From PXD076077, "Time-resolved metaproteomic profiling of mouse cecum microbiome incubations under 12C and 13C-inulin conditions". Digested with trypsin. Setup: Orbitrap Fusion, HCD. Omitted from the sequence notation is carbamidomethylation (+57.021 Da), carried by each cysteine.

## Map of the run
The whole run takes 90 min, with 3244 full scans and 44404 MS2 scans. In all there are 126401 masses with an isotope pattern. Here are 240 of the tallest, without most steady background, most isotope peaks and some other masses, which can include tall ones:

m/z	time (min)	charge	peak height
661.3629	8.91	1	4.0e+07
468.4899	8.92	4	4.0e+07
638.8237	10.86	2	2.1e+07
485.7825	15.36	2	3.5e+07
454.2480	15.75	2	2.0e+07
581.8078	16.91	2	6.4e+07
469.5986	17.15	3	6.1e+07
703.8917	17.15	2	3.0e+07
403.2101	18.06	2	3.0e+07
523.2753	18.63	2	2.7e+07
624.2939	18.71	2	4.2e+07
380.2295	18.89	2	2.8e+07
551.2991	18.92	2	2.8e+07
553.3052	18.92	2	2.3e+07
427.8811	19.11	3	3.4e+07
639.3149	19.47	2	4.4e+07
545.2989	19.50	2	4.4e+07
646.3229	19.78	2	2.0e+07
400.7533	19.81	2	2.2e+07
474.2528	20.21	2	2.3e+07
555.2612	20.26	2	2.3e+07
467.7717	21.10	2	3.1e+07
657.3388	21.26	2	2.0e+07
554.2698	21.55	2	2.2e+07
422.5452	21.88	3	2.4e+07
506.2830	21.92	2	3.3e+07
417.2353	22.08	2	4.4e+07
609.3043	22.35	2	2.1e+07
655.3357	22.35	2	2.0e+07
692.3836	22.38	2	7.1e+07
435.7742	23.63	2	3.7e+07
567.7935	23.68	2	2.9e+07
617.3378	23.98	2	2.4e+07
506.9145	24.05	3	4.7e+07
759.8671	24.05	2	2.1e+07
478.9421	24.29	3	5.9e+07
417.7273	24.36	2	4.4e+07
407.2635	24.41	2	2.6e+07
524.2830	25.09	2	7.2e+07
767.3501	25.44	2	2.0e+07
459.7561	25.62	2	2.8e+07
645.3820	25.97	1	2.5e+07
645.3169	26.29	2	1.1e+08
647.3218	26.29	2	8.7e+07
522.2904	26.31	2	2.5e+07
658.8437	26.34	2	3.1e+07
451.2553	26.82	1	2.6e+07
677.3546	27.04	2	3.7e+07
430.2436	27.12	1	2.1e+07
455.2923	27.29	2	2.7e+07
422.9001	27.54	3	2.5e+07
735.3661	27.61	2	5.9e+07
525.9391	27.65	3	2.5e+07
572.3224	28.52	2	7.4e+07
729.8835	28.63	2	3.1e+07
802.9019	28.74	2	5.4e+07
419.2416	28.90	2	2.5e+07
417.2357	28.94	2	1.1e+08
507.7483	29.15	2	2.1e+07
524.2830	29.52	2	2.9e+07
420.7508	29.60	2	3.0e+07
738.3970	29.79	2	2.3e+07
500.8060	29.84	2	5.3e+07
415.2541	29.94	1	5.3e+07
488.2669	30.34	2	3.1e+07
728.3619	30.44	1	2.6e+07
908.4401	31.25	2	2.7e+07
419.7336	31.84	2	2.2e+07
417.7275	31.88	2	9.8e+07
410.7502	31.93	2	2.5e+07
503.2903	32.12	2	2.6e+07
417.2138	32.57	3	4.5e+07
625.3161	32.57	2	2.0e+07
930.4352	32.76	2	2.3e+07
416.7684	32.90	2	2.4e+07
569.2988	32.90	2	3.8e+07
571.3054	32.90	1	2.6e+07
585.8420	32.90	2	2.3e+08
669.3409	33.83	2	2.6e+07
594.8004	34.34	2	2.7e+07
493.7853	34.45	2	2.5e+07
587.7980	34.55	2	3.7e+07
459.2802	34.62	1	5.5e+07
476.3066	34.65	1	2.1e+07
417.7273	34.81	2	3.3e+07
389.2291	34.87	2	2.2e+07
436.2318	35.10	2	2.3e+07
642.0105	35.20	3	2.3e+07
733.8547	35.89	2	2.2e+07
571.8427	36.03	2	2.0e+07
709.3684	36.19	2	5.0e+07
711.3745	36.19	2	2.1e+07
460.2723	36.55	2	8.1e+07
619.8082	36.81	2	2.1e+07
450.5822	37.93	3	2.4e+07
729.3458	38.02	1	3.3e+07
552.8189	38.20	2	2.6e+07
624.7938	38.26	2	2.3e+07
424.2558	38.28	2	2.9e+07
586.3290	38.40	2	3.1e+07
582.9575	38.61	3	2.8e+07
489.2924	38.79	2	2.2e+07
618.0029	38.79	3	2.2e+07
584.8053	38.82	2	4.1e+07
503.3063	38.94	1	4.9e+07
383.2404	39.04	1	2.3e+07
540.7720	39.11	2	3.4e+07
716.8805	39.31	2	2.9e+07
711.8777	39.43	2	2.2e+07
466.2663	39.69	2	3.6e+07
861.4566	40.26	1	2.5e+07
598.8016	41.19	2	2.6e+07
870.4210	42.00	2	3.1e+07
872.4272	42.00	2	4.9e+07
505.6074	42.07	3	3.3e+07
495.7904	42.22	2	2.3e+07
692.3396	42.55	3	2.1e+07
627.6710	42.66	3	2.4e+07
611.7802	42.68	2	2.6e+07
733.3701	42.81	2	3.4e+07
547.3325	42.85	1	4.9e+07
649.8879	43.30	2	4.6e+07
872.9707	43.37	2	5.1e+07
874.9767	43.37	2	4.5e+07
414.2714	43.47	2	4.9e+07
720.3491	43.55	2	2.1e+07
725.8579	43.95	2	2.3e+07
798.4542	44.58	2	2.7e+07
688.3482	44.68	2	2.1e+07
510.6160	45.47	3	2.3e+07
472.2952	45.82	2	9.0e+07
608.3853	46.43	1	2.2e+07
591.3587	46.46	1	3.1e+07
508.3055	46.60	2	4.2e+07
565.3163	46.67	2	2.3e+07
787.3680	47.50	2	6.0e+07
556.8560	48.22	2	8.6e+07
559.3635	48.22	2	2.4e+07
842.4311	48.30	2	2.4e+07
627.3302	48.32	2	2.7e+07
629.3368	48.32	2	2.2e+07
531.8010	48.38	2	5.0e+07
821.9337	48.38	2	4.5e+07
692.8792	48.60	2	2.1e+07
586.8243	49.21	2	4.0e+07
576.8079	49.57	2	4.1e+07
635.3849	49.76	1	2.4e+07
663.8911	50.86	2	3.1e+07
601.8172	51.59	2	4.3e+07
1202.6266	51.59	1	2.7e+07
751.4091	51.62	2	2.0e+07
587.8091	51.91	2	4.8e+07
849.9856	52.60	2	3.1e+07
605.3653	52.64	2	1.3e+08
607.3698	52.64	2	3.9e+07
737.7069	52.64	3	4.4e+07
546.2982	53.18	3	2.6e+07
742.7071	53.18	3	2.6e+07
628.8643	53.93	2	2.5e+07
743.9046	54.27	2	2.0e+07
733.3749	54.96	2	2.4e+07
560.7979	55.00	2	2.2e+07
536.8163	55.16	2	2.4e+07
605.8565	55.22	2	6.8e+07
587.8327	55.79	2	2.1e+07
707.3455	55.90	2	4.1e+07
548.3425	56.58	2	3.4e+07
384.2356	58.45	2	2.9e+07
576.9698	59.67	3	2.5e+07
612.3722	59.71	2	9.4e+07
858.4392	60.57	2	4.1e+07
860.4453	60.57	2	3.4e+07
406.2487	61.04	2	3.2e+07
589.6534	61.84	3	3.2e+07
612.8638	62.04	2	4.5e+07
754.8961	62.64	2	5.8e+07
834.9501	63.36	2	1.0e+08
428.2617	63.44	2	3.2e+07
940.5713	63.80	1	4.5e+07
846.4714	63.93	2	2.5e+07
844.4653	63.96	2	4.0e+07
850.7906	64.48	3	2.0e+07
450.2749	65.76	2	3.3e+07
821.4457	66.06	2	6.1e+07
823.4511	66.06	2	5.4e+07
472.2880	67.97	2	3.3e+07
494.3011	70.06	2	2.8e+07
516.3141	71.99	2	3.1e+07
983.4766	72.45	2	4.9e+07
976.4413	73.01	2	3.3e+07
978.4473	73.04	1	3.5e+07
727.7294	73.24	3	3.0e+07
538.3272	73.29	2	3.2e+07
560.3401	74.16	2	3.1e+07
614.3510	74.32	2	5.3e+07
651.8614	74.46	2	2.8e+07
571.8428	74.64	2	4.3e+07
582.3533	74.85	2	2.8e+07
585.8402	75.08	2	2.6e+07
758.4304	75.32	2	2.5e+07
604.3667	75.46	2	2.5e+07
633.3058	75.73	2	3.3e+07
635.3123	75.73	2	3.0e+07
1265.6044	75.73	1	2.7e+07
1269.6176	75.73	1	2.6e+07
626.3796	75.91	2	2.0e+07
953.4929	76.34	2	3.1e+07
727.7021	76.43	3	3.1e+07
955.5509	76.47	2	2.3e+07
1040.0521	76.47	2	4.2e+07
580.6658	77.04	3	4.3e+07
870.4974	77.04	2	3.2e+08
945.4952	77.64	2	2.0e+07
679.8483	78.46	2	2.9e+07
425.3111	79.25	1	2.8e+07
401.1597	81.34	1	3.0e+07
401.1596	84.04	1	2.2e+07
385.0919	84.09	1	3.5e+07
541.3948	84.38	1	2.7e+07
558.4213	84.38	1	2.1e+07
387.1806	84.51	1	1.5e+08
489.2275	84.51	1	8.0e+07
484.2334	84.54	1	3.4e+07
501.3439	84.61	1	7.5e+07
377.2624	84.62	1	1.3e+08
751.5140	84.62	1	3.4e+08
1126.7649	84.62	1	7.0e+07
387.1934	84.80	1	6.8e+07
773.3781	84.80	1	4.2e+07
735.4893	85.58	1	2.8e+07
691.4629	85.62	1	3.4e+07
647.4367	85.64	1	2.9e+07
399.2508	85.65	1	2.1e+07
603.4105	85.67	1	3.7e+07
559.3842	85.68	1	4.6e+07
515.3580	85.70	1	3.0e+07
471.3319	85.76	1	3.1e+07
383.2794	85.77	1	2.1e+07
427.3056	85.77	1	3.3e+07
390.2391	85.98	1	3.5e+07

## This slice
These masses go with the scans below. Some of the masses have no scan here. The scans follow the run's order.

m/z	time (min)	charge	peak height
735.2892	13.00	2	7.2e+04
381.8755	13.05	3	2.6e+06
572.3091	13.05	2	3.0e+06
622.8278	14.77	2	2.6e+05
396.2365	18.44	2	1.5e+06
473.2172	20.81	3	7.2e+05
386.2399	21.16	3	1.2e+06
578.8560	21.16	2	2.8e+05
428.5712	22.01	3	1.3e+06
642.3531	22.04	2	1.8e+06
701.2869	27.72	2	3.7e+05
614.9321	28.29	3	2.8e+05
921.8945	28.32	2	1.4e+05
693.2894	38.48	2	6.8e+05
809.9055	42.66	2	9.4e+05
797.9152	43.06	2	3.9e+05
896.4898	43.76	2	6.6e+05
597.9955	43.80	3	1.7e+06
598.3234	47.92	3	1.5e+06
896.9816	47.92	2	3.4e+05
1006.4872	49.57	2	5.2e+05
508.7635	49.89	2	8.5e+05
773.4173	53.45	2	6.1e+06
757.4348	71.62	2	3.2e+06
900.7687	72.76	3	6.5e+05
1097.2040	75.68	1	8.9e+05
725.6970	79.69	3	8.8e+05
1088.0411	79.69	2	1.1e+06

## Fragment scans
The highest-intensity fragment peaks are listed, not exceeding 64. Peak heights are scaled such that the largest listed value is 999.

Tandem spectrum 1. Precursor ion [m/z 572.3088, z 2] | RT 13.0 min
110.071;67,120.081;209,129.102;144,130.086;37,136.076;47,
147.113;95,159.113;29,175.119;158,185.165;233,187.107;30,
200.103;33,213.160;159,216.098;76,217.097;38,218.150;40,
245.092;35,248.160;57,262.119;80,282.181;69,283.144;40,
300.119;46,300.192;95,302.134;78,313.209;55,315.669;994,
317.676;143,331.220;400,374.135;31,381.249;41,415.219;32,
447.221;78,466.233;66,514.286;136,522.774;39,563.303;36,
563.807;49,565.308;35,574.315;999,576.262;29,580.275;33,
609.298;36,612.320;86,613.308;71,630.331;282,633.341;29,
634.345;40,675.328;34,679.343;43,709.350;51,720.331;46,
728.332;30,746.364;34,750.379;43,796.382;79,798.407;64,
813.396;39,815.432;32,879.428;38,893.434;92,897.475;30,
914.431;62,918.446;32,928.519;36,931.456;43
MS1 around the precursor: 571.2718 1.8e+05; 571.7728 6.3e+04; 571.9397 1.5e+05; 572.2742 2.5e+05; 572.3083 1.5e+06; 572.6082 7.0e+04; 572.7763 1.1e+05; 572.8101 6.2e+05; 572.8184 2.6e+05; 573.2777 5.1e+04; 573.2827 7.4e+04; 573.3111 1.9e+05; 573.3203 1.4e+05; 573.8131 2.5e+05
Annotation:
175.12,y1+
331.22,y2+
630.33,y5+
315.67,y5++
931.46,y8+
466.23,y8++
522.77,y9++
213.16,b2+
300.19,b3+
514.29,b5+
813.40,b8+
313.21,y2-H2O+
612.32,y5-H2O+
613.31,y5-NH3+
728.33,y6-NH3+
914.43,y8-NH3+
282.18,b3-H2O+
381.25,b4-H2O+
185.17,a2+
563.30,precursor-H2O++
159.11,int. SV-CO
187.11,int. SV
300.12,int. DPS
302.13,int. SVD
415.22,int. LSVD
563.81,precursor-H2O++ isotope
Peptide matches: {"VLSVDPSDRR": "very high, 99%"}

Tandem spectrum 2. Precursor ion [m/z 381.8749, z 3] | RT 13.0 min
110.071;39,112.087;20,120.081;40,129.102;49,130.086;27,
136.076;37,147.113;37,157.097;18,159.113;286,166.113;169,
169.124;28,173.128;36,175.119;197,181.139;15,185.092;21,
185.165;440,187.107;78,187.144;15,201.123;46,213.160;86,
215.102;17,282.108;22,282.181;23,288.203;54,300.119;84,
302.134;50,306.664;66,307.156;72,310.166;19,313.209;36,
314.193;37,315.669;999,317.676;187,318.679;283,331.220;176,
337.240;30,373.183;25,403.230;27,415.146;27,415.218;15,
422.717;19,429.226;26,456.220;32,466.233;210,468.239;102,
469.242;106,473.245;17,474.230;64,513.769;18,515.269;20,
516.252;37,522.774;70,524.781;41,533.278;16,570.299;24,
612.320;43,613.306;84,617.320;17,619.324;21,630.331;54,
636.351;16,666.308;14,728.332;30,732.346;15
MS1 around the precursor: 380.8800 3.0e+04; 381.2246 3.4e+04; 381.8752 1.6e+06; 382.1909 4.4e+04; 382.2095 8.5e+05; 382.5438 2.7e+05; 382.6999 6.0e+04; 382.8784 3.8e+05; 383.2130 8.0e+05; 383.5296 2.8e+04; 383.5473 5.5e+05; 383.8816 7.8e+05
The same neutral mass as scan 1, in a different charge state and at about the same time. Shared peaks include scan 1's b2+, y1+, y2+, y5+, y5++, y8++ and y9++.
Annotation:
175.12,y1+
331.22,y2+
166.11,y2++
533.28,y4+
630.33,y5+
315.67,y5++
373.18,y6++
422.72,y7++
466.23,y8++
522.77,y9++
213.16,b2+
313.21,y2-H2O+
314.19,y2-NH3+
515.27,y4-H2O+
516.25,y4-NH3+
612.32,y5-H2O+
613.31,y5-NH3+
306.66,y5-H2O++
307.16,y5-NH3++
728.33,y6-NH3+
513.77,y9-H2O++
282.18,b3-H2O+
185.17,a2+
157.10,int. PS-CO
159.11,int. SV-CO
173.13,int. LS-CO
185.09,int. PS
187.11,int. SV
201.12,int. LS
215.10,int. VD
282.11,int. DPS-H2O
300.12,int. DPS
302.13,int. SVD
415.15,int. DPSD
415.22,int. LSVD
456.22,int. PSDR
112.09,imm(R-NH3)
Peptide matches: {"VLSVDPSDRR": "very high, 99%"}

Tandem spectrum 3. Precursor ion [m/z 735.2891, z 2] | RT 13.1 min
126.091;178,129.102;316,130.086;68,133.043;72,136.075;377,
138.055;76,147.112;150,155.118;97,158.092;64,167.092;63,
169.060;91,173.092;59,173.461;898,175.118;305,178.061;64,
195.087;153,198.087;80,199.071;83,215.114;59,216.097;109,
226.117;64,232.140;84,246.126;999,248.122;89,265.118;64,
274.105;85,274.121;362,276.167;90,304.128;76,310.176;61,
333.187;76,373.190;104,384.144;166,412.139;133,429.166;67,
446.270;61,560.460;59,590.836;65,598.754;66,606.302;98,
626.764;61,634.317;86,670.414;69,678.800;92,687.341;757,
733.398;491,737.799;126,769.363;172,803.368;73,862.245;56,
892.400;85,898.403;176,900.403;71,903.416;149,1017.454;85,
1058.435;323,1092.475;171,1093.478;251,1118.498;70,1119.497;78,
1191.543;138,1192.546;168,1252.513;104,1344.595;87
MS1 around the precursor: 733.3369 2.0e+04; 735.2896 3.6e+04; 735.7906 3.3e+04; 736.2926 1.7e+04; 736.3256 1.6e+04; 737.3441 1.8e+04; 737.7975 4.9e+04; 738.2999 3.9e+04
Annotation:
175.12,y1+
232.14,y2+
333.19,y3+
446.27,y4+
606.30,y5+
769.36,y6+
898.40,y7+
1058.44,y8+
1252.51,y10+
626.76,y10++
412.14,b4+
158.09,y1-NH3+
215.11,y2-NH3+
384.14,a4+
133.04,imm(C(cam))
136.08,imm(Y)
Peptide matches: {"GCGHCEYCLTGR": "very high, 99%"}

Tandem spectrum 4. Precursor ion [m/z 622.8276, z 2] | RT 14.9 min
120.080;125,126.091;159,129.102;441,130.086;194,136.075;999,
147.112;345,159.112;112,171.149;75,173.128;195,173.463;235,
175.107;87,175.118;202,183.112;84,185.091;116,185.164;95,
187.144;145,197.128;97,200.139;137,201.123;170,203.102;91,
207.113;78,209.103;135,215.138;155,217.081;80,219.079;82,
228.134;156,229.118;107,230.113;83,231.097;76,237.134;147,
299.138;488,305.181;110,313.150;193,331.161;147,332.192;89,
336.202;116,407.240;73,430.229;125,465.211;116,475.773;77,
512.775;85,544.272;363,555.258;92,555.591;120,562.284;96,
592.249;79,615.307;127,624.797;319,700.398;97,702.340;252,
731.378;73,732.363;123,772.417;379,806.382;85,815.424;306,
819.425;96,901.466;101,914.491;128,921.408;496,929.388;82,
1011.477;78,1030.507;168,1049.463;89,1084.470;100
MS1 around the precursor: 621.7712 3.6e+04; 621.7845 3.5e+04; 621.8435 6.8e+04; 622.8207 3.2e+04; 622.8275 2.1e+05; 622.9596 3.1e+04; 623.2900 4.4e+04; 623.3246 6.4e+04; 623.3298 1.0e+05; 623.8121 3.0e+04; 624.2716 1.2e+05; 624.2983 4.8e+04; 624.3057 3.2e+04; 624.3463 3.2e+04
Annotation:
147.11,y1+
332.19,y3+
544.27,y5+
615.31,y6+
702.34,y7+
815.42,y8+
914.49,y9+
203.10,b2+
331.16,b3+
430.23,b4+
129.10,y1-H2O+
130.09,y1-NH3+
512.78,y10-H2O++
185.09,b2-H2O+
313.15,b3-H2O+
175.11,a2+
Peptide matches: {"TTQVLSAPN(+0.98)GQK": "high, 95%"}

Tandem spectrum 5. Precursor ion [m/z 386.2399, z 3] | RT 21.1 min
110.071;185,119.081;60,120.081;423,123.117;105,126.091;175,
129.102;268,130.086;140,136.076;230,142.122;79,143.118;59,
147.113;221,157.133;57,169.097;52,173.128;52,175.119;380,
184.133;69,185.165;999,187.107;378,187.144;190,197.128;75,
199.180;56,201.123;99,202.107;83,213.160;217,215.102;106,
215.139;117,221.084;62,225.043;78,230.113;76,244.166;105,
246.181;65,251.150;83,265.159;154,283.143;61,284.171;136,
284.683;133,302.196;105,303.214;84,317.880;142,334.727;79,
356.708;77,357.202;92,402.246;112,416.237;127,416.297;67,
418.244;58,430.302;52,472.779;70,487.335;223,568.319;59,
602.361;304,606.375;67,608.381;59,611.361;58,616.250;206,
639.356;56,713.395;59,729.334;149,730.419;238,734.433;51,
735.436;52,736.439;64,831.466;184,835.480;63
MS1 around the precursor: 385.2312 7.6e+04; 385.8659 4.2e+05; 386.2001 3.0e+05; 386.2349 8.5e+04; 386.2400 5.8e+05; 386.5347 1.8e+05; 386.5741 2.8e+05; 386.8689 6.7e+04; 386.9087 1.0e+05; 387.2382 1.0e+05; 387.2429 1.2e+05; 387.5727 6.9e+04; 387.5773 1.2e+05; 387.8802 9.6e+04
Annotation:
175.12,y1+
303.21,y2+
416.30,y3+
487.34,y4+
602.36,y5+
730.42,y6+
831.47,y7+
416.24,y7++
472.78,y8++
213.16,b2+
713.40,y6-NH3+
356.71,y6-H2O++
357.20,y6-NH3++
185.17,a2+
Peptide matches: {"LVLTQDAIKR": "very high, 99%"}

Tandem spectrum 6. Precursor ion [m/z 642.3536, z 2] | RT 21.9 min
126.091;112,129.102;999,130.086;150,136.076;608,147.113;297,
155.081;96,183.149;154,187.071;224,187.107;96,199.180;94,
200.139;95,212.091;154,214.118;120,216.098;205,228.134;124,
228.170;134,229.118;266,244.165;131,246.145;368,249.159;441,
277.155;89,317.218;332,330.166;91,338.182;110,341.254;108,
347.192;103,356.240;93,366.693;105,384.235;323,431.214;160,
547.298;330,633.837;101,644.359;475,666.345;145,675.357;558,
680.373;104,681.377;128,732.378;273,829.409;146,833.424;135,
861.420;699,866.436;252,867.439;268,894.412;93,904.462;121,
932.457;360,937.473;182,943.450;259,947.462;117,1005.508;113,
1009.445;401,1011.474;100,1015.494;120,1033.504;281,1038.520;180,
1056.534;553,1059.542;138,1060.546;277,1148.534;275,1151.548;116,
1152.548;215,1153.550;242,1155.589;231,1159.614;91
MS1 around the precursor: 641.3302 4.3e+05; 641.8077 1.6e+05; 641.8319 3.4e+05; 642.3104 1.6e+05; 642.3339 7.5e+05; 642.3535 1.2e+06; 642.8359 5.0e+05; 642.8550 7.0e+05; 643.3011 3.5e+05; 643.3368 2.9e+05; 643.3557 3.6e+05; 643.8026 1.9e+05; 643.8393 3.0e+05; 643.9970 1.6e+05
Annotation:
147.11,y1+
317.22,y3+
666.35,y6+
829.41,y7+
943.45,y8+
1056.53,y9+
228.17,b2+
341.25,b3+
129.10,y1-H2O+
130.09,y1-NH3+
1038.52,y9-H2O+
633.84,precursor-NH3++
136.08,imm(Y)
Peptide matches: {"KVINYYADGIK": "very high, 99%"}

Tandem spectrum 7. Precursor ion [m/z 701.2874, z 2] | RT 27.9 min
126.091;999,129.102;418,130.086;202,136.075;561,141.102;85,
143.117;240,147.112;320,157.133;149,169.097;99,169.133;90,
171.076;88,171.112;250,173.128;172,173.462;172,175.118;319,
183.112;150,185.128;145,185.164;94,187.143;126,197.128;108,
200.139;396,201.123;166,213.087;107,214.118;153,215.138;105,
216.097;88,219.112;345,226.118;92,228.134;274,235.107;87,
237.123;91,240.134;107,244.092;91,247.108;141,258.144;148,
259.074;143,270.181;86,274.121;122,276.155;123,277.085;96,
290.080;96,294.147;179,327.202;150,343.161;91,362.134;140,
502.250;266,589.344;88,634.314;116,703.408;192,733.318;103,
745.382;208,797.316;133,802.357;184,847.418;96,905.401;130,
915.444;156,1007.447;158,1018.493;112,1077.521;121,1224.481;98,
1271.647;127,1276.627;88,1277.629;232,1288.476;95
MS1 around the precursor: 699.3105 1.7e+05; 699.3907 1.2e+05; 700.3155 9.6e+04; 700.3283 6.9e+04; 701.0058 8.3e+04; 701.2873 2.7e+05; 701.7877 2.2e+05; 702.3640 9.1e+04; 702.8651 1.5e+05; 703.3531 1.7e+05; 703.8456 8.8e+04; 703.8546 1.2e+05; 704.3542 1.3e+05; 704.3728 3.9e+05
Annotation:
147.11,y1+
294.15,y2+
797.32,y6+
1288.48,y11+
171.11,b2+
228.13,b3+
343.16,b4+
129.10,y1-H2O+
130.09,y1-NH3+
733.32,y6-CH4SO+
1224.48,y11-CH4SO+
143.12,a2+
200.14,a3+
Peptide matches: {"LGGDDFDECVM(+15.99)K": "very high, 99%"}

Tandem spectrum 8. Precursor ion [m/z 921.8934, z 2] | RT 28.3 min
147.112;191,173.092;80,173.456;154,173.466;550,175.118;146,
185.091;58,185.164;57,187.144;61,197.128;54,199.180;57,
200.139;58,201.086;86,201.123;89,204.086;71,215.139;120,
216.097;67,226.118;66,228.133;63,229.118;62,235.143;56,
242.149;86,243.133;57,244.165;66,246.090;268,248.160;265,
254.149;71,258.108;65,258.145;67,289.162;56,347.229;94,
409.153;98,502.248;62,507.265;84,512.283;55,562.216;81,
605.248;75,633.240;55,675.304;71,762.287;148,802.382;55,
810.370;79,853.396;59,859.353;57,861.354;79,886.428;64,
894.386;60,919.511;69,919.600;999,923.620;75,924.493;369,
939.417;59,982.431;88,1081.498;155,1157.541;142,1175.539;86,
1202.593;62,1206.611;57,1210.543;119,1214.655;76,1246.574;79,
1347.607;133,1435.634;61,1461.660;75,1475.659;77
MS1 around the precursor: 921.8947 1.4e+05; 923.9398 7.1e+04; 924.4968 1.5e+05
Annotation:
147.11,y1+
248.16,y2+
347.23,y3+
853.40,y7+
982.43,y8+
1081.50,y9+
1210.54,y10+
1347.61,y11+
246.09,b2+
409.15,b3+
633.24,b5+
762.29,b6+
861.35,b7+
605.25,a5+
Peptide matches: {"MNYSHEVENMCTVTK": "very high, 99%"}

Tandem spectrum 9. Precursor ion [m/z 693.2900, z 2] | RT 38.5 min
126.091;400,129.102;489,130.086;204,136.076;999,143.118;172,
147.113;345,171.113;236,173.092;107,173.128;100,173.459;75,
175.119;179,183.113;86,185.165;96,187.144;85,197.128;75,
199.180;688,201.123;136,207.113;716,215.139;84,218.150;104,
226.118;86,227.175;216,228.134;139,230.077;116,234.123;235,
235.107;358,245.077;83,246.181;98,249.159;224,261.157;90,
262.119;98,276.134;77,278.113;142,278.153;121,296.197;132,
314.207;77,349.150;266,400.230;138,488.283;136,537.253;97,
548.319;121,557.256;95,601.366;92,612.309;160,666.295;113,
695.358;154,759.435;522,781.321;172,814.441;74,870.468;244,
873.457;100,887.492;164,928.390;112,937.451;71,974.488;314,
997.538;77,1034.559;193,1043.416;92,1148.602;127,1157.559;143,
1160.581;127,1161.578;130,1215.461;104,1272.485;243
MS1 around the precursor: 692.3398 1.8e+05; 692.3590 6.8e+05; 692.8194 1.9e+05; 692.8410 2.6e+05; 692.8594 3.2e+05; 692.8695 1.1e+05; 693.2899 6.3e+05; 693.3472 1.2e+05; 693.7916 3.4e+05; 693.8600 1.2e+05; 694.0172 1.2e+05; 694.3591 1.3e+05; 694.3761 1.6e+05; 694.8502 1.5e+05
Compared with scan 7, this peptide measures about 15.99 Da lighter. The peaks in common include scan 7's b2+, b3+ and y1+. Moved by the same mass: that scan's y2+ to 278.15, y6+ to 781.32, y11+ to 1272.49.
Annotation:
147.11,y1+
278.15,y2+
537.25,y4+
666.30,y5+
781.32,y6+
928.39,y7+
1043.42,y8+
1215.46,y10+
1272.49,y11+
171.11,b2+
228.13,b3+
129.10,y1-H2O+
130.09,y1-NH3+
143.12,a2+
Peptide matches: {"LGGDDFDECVMK": "very high, 99%"}

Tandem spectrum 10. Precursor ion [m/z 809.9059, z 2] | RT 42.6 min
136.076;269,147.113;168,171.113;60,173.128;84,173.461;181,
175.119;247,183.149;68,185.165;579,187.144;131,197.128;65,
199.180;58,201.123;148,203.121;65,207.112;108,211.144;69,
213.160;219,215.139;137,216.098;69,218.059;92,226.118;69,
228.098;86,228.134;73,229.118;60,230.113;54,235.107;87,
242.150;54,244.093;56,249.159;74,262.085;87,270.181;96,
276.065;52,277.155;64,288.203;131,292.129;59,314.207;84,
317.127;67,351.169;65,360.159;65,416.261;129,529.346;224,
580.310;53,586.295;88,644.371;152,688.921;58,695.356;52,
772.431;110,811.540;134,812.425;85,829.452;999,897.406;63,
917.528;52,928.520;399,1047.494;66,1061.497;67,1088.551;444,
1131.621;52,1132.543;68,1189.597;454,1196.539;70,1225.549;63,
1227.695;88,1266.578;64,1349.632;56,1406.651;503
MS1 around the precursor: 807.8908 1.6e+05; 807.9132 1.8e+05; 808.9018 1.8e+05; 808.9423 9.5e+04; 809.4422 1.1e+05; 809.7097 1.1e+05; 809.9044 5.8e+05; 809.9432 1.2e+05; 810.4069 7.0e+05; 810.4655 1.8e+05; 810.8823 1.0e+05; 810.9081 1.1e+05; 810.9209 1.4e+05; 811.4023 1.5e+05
Annotation:
175.12,y1+
288.20,y2+
416.26,y3+
529.35,y4+
644.37,y5+
772.43,y6+
829.45,y7+
928.52,y8+
1088.55,y9+
1189.60,y10+
1349.63,y11+
1406.65,y12+
213.16,b2+
270.18,b3+
812.43,y7-NH3+
586.30,y10-H2O++
185.17,a2+
201.12,int. DL-CO
216.10,int. QD-CO
218.06,int. GC
229.12,int. DL
242.15,int. LQ
244.09,int. QD
262.09,int. CT
317.13,int. VGC
Peptide matches: {"LVGCTCVGQDLQLR": "very high, 99%"}

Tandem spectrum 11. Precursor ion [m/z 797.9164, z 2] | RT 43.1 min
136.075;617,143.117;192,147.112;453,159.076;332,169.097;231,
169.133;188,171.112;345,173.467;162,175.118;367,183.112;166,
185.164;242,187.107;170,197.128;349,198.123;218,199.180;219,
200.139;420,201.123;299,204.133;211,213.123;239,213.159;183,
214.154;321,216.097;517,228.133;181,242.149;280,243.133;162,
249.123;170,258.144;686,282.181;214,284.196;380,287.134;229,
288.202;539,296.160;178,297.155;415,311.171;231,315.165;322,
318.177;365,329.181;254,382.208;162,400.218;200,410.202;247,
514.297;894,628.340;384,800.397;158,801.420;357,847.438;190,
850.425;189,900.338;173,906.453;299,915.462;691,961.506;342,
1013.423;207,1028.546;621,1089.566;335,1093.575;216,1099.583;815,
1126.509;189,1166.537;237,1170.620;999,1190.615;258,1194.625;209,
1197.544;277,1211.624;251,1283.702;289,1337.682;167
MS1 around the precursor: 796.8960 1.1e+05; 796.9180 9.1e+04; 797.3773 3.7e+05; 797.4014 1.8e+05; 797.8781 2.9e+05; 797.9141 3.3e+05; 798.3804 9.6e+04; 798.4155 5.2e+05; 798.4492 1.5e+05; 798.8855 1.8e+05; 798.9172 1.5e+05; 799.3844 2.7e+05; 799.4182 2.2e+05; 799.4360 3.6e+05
Annotation:
147.11,y1+
204.13,y2+
318.18,y3+
514.30,y5+
628.34,y6+
961.51,y9+
1089.57,y11+
1190.62,y12+
1337.68,y13+
159.08,b2+
258.14,b3+
187.11,y2-NH3+
400.22,y4-NH3+
311.17,int. VNP
382.21,int. AVNP
136.08,imm(Y)
Peptide matches: {"TGVFTGAYAVNPVNGK": "very high, 99%"}

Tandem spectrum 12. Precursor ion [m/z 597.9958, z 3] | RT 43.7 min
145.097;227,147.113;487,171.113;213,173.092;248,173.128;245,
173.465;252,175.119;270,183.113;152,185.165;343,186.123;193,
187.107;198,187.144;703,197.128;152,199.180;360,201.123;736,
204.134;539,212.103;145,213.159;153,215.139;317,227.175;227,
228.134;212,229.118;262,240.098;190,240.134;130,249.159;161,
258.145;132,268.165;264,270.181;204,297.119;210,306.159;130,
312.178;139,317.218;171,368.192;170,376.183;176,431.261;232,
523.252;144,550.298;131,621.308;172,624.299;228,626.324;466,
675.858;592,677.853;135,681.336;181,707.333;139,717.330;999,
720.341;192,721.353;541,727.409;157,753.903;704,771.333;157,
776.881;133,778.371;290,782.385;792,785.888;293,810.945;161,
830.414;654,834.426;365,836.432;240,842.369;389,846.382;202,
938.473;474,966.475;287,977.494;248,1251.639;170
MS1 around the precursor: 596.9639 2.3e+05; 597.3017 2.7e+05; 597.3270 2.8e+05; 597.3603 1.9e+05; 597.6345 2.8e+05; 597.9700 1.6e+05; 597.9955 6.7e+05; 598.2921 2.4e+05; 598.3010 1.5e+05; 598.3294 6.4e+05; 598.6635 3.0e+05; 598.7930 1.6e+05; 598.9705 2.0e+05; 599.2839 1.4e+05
Annotation:
147.11,y1+
204.13,y2+
317.22,y3+
431.26,y4+
1251.64,y12+
626.32,y12++
675.86,y13++
753.90,y15++
173.09,b2+
186.12,y2-H2O+
187.11,y2-NH3+
268.17,b3-H2O+
145.10,a2+
270.18,int. IGV
Peptide matches: {"ATIGVVGNGDHNLINLGK": "high, 90%"}

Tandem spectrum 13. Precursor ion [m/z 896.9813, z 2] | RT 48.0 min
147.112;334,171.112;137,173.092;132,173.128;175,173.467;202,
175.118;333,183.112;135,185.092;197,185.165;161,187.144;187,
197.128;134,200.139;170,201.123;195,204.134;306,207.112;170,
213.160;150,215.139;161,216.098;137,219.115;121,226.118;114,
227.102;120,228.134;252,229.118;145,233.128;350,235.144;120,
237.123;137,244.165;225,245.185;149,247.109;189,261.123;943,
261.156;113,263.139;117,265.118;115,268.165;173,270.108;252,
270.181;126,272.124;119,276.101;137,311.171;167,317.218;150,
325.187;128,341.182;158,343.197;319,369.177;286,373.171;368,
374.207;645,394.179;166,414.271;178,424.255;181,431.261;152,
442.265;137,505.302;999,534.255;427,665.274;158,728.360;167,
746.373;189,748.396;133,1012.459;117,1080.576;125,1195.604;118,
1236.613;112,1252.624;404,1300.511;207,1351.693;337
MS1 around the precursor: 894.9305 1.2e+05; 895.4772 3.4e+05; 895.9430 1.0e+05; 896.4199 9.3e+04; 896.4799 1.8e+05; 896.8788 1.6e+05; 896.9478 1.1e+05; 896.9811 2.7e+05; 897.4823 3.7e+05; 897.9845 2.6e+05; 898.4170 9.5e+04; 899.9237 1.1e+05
Against scan 12, the neutral mass is about 0.98 Da heavier. Recurring here: scan 12's b2+, y1+, y2+, y3+ and y4+. Moved by the same mass: that scan's y12+ to 1252.62.
Annotation:
147.11,y1+
204.13,y2+
317.22,y3+
431.26,y4+
1080.58,y10+
1195.60,y11+
1252.62,y12+
1351.69,y13+
173.09,b2+
343.20,b4+
442.27,b5+
268.17,b3-H2O+
325.19,b4-H2O+
424.26,b5-H2O+
414.27,a5+
270.18,int. IGV
272.12,int. VGN(+0.98)
Peptide matches: {"ATIGVVGN(+0.98)GDHNLINLGK": "very high, 98%"}

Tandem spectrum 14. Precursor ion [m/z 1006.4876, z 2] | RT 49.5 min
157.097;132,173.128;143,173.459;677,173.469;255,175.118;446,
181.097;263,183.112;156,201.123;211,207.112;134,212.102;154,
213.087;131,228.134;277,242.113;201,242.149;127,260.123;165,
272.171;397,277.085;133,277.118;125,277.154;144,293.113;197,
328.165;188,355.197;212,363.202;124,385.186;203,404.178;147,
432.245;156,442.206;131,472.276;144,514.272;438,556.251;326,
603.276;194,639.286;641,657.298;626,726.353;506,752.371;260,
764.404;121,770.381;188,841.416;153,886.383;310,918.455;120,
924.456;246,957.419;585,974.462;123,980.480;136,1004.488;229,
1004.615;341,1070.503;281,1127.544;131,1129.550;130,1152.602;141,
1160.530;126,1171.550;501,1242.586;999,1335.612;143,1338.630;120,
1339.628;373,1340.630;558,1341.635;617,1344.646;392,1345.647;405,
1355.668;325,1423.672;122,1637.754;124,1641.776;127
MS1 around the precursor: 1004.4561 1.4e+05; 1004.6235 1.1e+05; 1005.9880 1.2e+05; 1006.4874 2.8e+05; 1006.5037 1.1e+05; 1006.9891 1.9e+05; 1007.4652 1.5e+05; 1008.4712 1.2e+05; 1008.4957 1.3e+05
Annotation: no ion series assigned
Peptide matches: no peptide assigned

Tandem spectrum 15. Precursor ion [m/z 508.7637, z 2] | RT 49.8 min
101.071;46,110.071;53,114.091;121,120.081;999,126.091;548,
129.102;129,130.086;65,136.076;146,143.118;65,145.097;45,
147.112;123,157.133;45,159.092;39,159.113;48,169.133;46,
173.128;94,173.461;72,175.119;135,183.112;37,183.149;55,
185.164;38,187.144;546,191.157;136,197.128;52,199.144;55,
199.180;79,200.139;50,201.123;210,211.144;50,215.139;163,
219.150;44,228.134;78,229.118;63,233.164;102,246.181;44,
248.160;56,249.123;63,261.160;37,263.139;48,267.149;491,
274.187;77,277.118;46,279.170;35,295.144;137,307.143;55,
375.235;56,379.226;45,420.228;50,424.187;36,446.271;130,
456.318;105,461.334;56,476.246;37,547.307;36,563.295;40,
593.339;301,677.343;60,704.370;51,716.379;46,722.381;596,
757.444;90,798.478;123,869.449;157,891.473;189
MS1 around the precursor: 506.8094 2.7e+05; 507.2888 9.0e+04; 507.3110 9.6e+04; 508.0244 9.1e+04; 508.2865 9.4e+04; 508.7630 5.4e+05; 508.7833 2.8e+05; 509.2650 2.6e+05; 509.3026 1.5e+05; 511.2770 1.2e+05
Annotation:
175.12,y1+
274.19,y2+
375.24,y3+
446.27,y4+
593.34,y5+
722.38,y6+
869.45,y7+
295.14,b2+
424.19,b3+
704.37,y6-H2O+
267.15,a2+
173.13,int. TV-CO
183.11,int. TV-H2O
201.12,int. TV
249.12,int. FE-CO
277.12,int. FE
120.08,imm(F)
Peptide matches: {"FFEFATVR": "very high, 99%"}

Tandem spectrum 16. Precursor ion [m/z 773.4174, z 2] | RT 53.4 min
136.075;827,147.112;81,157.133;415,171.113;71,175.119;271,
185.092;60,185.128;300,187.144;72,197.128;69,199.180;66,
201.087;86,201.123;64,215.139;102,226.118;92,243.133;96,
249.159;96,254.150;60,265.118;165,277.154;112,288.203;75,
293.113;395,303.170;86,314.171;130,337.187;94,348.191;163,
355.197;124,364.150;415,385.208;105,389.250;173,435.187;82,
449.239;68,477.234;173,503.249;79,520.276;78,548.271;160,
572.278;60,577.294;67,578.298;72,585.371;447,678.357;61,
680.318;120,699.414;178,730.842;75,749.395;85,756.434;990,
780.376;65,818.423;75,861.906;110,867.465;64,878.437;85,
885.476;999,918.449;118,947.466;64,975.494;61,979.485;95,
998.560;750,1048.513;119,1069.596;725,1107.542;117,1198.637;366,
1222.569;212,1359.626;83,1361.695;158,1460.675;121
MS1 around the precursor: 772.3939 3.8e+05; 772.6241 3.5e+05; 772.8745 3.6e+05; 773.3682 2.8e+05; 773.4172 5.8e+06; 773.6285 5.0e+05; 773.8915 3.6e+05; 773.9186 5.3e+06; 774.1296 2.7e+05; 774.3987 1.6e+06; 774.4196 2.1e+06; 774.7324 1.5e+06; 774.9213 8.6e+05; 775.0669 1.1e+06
Annotation:
175.12,y1+
288.20,y2+
389.25,y3+
585.37,y5+
699.41,y6+
756.43,y7+
885.48,y8+
998.56,y9+
1069.60,y10+
1198.64,y11+
1361.70,y12+
185.13,b2+
348.19,b3+
477.23,b4+
548.27,b5+
867.47,y8-H2O+
157.13,a2+
449.24,a4+
520.28,a5+
187.14,int. TI-CO
197.13,int. PV
201.09,int. EA
201.12,int. VT
215.14,int. TI
243.13,int. LE
249.16,int. LY-CO
265.12,int. YE-CO
277.15,int. LY
293.11,int. YE
314.17,int. EAL
364.15,int. YEA
136.08,imm(Y)
Peptide matches: {"ALYEALEGNPVTIR": "very high, 99%"}

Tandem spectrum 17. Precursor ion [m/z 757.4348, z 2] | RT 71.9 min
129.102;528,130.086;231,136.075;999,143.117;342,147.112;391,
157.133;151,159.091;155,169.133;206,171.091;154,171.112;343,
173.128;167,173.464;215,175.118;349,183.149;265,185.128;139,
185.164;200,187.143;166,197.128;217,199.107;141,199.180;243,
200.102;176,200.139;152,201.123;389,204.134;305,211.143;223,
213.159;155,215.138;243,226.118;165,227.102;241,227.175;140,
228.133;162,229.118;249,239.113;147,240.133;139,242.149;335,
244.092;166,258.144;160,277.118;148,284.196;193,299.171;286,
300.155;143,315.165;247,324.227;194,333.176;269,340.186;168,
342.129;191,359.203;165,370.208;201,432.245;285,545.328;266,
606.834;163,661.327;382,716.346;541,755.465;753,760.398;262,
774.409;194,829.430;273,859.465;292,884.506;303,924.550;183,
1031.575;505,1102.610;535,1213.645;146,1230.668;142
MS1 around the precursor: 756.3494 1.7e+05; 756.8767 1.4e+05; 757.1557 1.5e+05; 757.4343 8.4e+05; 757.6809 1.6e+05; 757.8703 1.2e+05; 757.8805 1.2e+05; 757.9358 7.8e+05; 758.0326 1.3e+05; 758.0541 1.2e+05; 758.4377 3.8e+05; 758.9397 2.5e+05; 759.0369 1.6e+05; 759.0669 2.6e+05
Annotation:
147.11,y1+
204.13,y2+
333.18,y3+
432.25,y4+
545.33,y5+
755.47,y7+
884.51,y8+
1031.58,y9+
1102.61,y10+
1230.67,y11+
171.11,b2+
284.20,b3+
129.10,y1-H2O+
130.09,y1-NH3+
315.17,y3-H2O+
1213.65,y11-NH3+
606.83,y11-H2O++
143.12,a2+
299.17,int. GIQ
324.23,int. PIL
340.19,int. EPI
370.21,int. GIQA
Peptide matches: {"LGIQAFEPILVEGK": "high, 95%", "LGIQAFEPLLVEGK": "very low, 5%"}

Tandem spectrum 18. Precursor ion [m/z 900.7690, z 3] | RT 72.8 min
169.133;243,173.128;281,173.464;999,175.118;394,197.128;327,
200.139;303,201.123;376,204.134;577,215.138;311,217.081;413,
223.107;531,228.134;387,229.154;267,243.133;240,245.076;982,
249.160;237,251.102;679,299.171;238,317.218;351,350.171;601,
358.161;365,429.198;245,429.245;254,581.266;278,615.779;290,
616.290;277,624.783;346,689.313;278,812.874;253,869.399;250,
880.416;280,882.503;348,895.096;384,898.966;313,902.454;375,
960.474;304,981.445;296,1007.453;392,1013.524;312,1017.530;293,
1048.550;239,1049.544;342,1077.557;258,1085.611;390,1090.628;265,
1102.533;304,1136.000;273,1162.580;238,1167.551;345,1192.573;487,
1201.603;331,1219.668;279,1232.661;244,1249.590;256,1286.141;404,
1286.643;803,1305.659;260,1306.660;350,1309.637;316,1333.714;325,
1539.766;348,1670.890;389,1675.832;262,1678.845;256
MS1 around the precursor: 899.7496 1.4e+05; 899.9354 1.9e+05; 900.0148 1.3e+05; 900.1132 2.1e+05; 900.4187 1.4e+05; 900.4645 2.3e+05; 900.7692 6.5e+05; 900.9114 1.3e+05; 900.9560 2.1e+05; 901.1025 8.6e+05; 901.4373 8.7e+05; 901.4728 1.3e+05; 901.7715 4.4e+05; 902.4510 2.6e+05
Annotation:
204.13,y2+
317.22,y3+
1077.56,y9+
1192.57,y10+
1305.66,y11+
1539.77,y13+
880.42,b8+
581.27,b11++
624.78,b12++
869.40,b16++
1007.45,b18++
1136.00,b20++
615.78,b12-H2O++
689.31,b13-H2O++
895.10,precursor-NH3+++
1306.66,y11+ isotope
Peptide matches: {"GENHSLEIGSHSFIDNFEEQLIGK": "high, 90%"}

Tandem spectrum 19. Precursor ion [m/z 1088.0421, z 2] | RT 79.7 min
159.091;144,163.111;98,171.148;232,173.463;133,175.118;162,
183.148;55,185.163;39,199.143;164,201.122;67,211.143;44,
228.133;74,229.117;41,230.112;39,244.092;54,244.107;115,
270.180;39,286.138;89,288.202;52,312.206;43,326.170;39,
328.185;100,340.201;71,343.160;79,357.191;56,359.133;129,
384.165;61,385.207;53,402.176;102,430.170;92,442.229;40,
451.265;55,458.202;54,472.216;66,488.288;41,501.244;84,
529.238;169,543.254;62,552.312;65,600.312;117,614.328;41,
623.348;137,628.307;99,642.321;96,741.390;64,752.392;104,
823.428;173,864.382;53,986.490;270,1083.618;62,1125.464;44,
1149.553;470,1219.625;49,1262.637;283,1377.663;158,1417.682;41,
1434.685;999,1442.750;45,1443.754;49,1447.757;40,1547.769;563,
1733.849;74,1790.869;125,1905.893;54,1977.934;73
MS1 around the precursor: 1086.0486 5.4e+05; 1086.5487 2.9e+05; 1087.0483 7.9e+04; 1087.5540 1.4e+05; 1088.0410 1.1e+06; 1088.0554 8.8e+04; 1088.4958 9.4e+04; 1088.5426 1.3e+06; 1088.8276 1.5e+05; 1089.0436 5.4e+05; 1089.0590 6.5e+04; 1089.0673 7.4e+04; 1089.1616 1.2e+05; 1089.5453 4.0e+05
Annotation:
175.12,y1+
288.20,y2+
451.27,y3+
552.31,y4+
623.35,y5+
752.39,y6+
823.43,y7+
986.49,y8+
1149.55,y9+
1262.64,y10+
1377.66,y11+
1434.69,y12+
1547.77,y13+
1733.85,y14+
1790.87,y15+
1905.89,y16+
199.14,b2+
270.18,b3+
385.21,b4+
442.23,b5+
628.31,b6+
741.39,b7+
171.15,a2+
600.31,a6+
201.12,int. DI-CO
229.12,int. DI
244.09,int. ADG
244.11,int. GW
286.14,int. VAD
343.16,int. VADG
357.19,int. GWL
359.13,int. DGW
430.17,int. ADGW
472.22,int. DGWL
159.09,imm(W)
Peptide matches: {"VVADGWLGDIYYAEATYLR": "very high, 99%"}

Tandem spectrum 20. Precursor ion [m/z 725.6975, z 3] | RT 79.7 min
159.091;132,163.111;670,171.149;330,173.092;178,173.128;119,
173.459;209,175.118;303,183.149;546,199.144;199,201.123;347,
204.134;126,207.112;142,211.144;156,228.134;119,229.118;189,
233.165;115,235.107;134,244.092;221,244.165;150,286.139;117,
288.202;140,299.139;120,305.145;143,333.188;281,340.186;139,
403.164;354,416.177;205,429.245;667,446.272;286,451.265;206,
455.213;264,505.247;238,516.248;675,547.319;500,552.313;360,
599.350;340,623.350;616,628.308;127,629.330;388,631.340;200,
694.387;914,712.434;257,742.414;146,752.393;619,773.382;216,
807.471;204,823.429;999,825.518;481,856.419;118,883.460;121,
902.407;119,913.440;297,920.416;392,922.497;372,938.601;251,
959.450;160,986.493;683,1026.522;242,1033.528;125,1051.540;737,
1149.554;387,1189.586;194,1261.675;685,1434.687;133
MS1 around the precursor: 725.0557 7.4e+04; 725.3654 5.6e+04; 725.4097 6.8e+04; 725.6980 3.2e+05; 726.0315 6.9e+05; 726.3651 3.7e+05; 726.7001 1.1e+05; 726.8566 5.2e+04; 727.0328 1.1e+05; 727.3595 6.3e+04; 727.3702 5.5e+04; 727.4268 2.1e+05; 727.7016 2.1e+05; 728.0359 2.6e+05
Same neutral mass as scan 19, at another charge and at about the same time. The peaks in common include scan 19's y3+, y4+, y5+, y6+, y7+, y8+, y9+ and y12+.
Annotation:
175.12,y1+
288.20,y2+
451.27,y3+
552.31,y4+
623.35,y5+
752.39,y6+
823.43,y7+
986.49,y8+
1149.55,y9+
1434.69,y12+
199.14,b2+
628.31,b6+
913.44,b9+
1026.52,b10+
1189.59,b11+
171.15,a2+
244.09,int. ADG
286.14,int. VAD
159.09,imm(W)
Peptide matches: {"VVADGWLGDIYYAEATYLR": "very high, 99%"}

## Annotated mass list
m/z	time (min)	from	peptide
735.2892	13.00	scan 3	GCGHCEYCLTGR
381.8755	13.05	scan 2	VLSVDPSDRR
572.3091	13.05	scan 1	VLSVDPSDRR
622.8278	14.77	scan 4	TTQVLSAPN(+0.98)GQK
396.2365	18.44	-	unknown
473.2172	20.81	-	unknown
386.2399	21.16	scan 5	LVLTQDAIKR
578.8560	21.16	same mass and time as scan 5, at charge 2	LVLTQDAIKR
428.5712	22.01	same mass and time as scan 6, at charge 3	KVINYYADGIK
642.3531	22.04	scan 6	KVINYYADGIK
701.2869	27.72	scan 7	LGGDDFDECVM(+15.99)K
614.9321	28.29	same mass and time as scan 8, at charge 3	MNYSHEVENMCTVTK
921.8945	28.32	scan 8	MNYSHEVENMCTVTK
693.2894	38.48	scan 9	LGGDDFDECVMK
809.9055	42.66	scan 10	LVGCTCVGQDLQLR
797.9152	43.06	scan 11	TGVFTGAYAVNPVNGK
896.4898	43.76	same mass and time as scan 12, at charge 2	ATIGVVGNGDHNLINLGK
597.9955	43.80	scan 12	ATIGVVGNGDHNLINLGK
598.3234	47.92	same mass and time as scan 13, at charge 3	ATIGVVGN(+0.98)GDHNLINLGK
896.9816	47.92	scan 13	ATIGVVGN(+0.98)GDHNLINLGK
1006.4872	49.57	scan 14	unknown
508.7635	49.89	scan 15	FFEFATVR
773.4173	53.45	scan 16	ALYEALEGNPVTIR
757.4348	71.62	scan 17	LGIQAFEPILVEGK
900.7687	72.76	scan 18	GENHSLEIGSHSFIDNFEEQLIGK
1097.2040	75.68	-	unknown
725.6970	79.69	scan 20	VVADGWLGDIYYAEATYLR
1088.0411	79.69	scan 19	VVADGWLGDIYYAEATYLR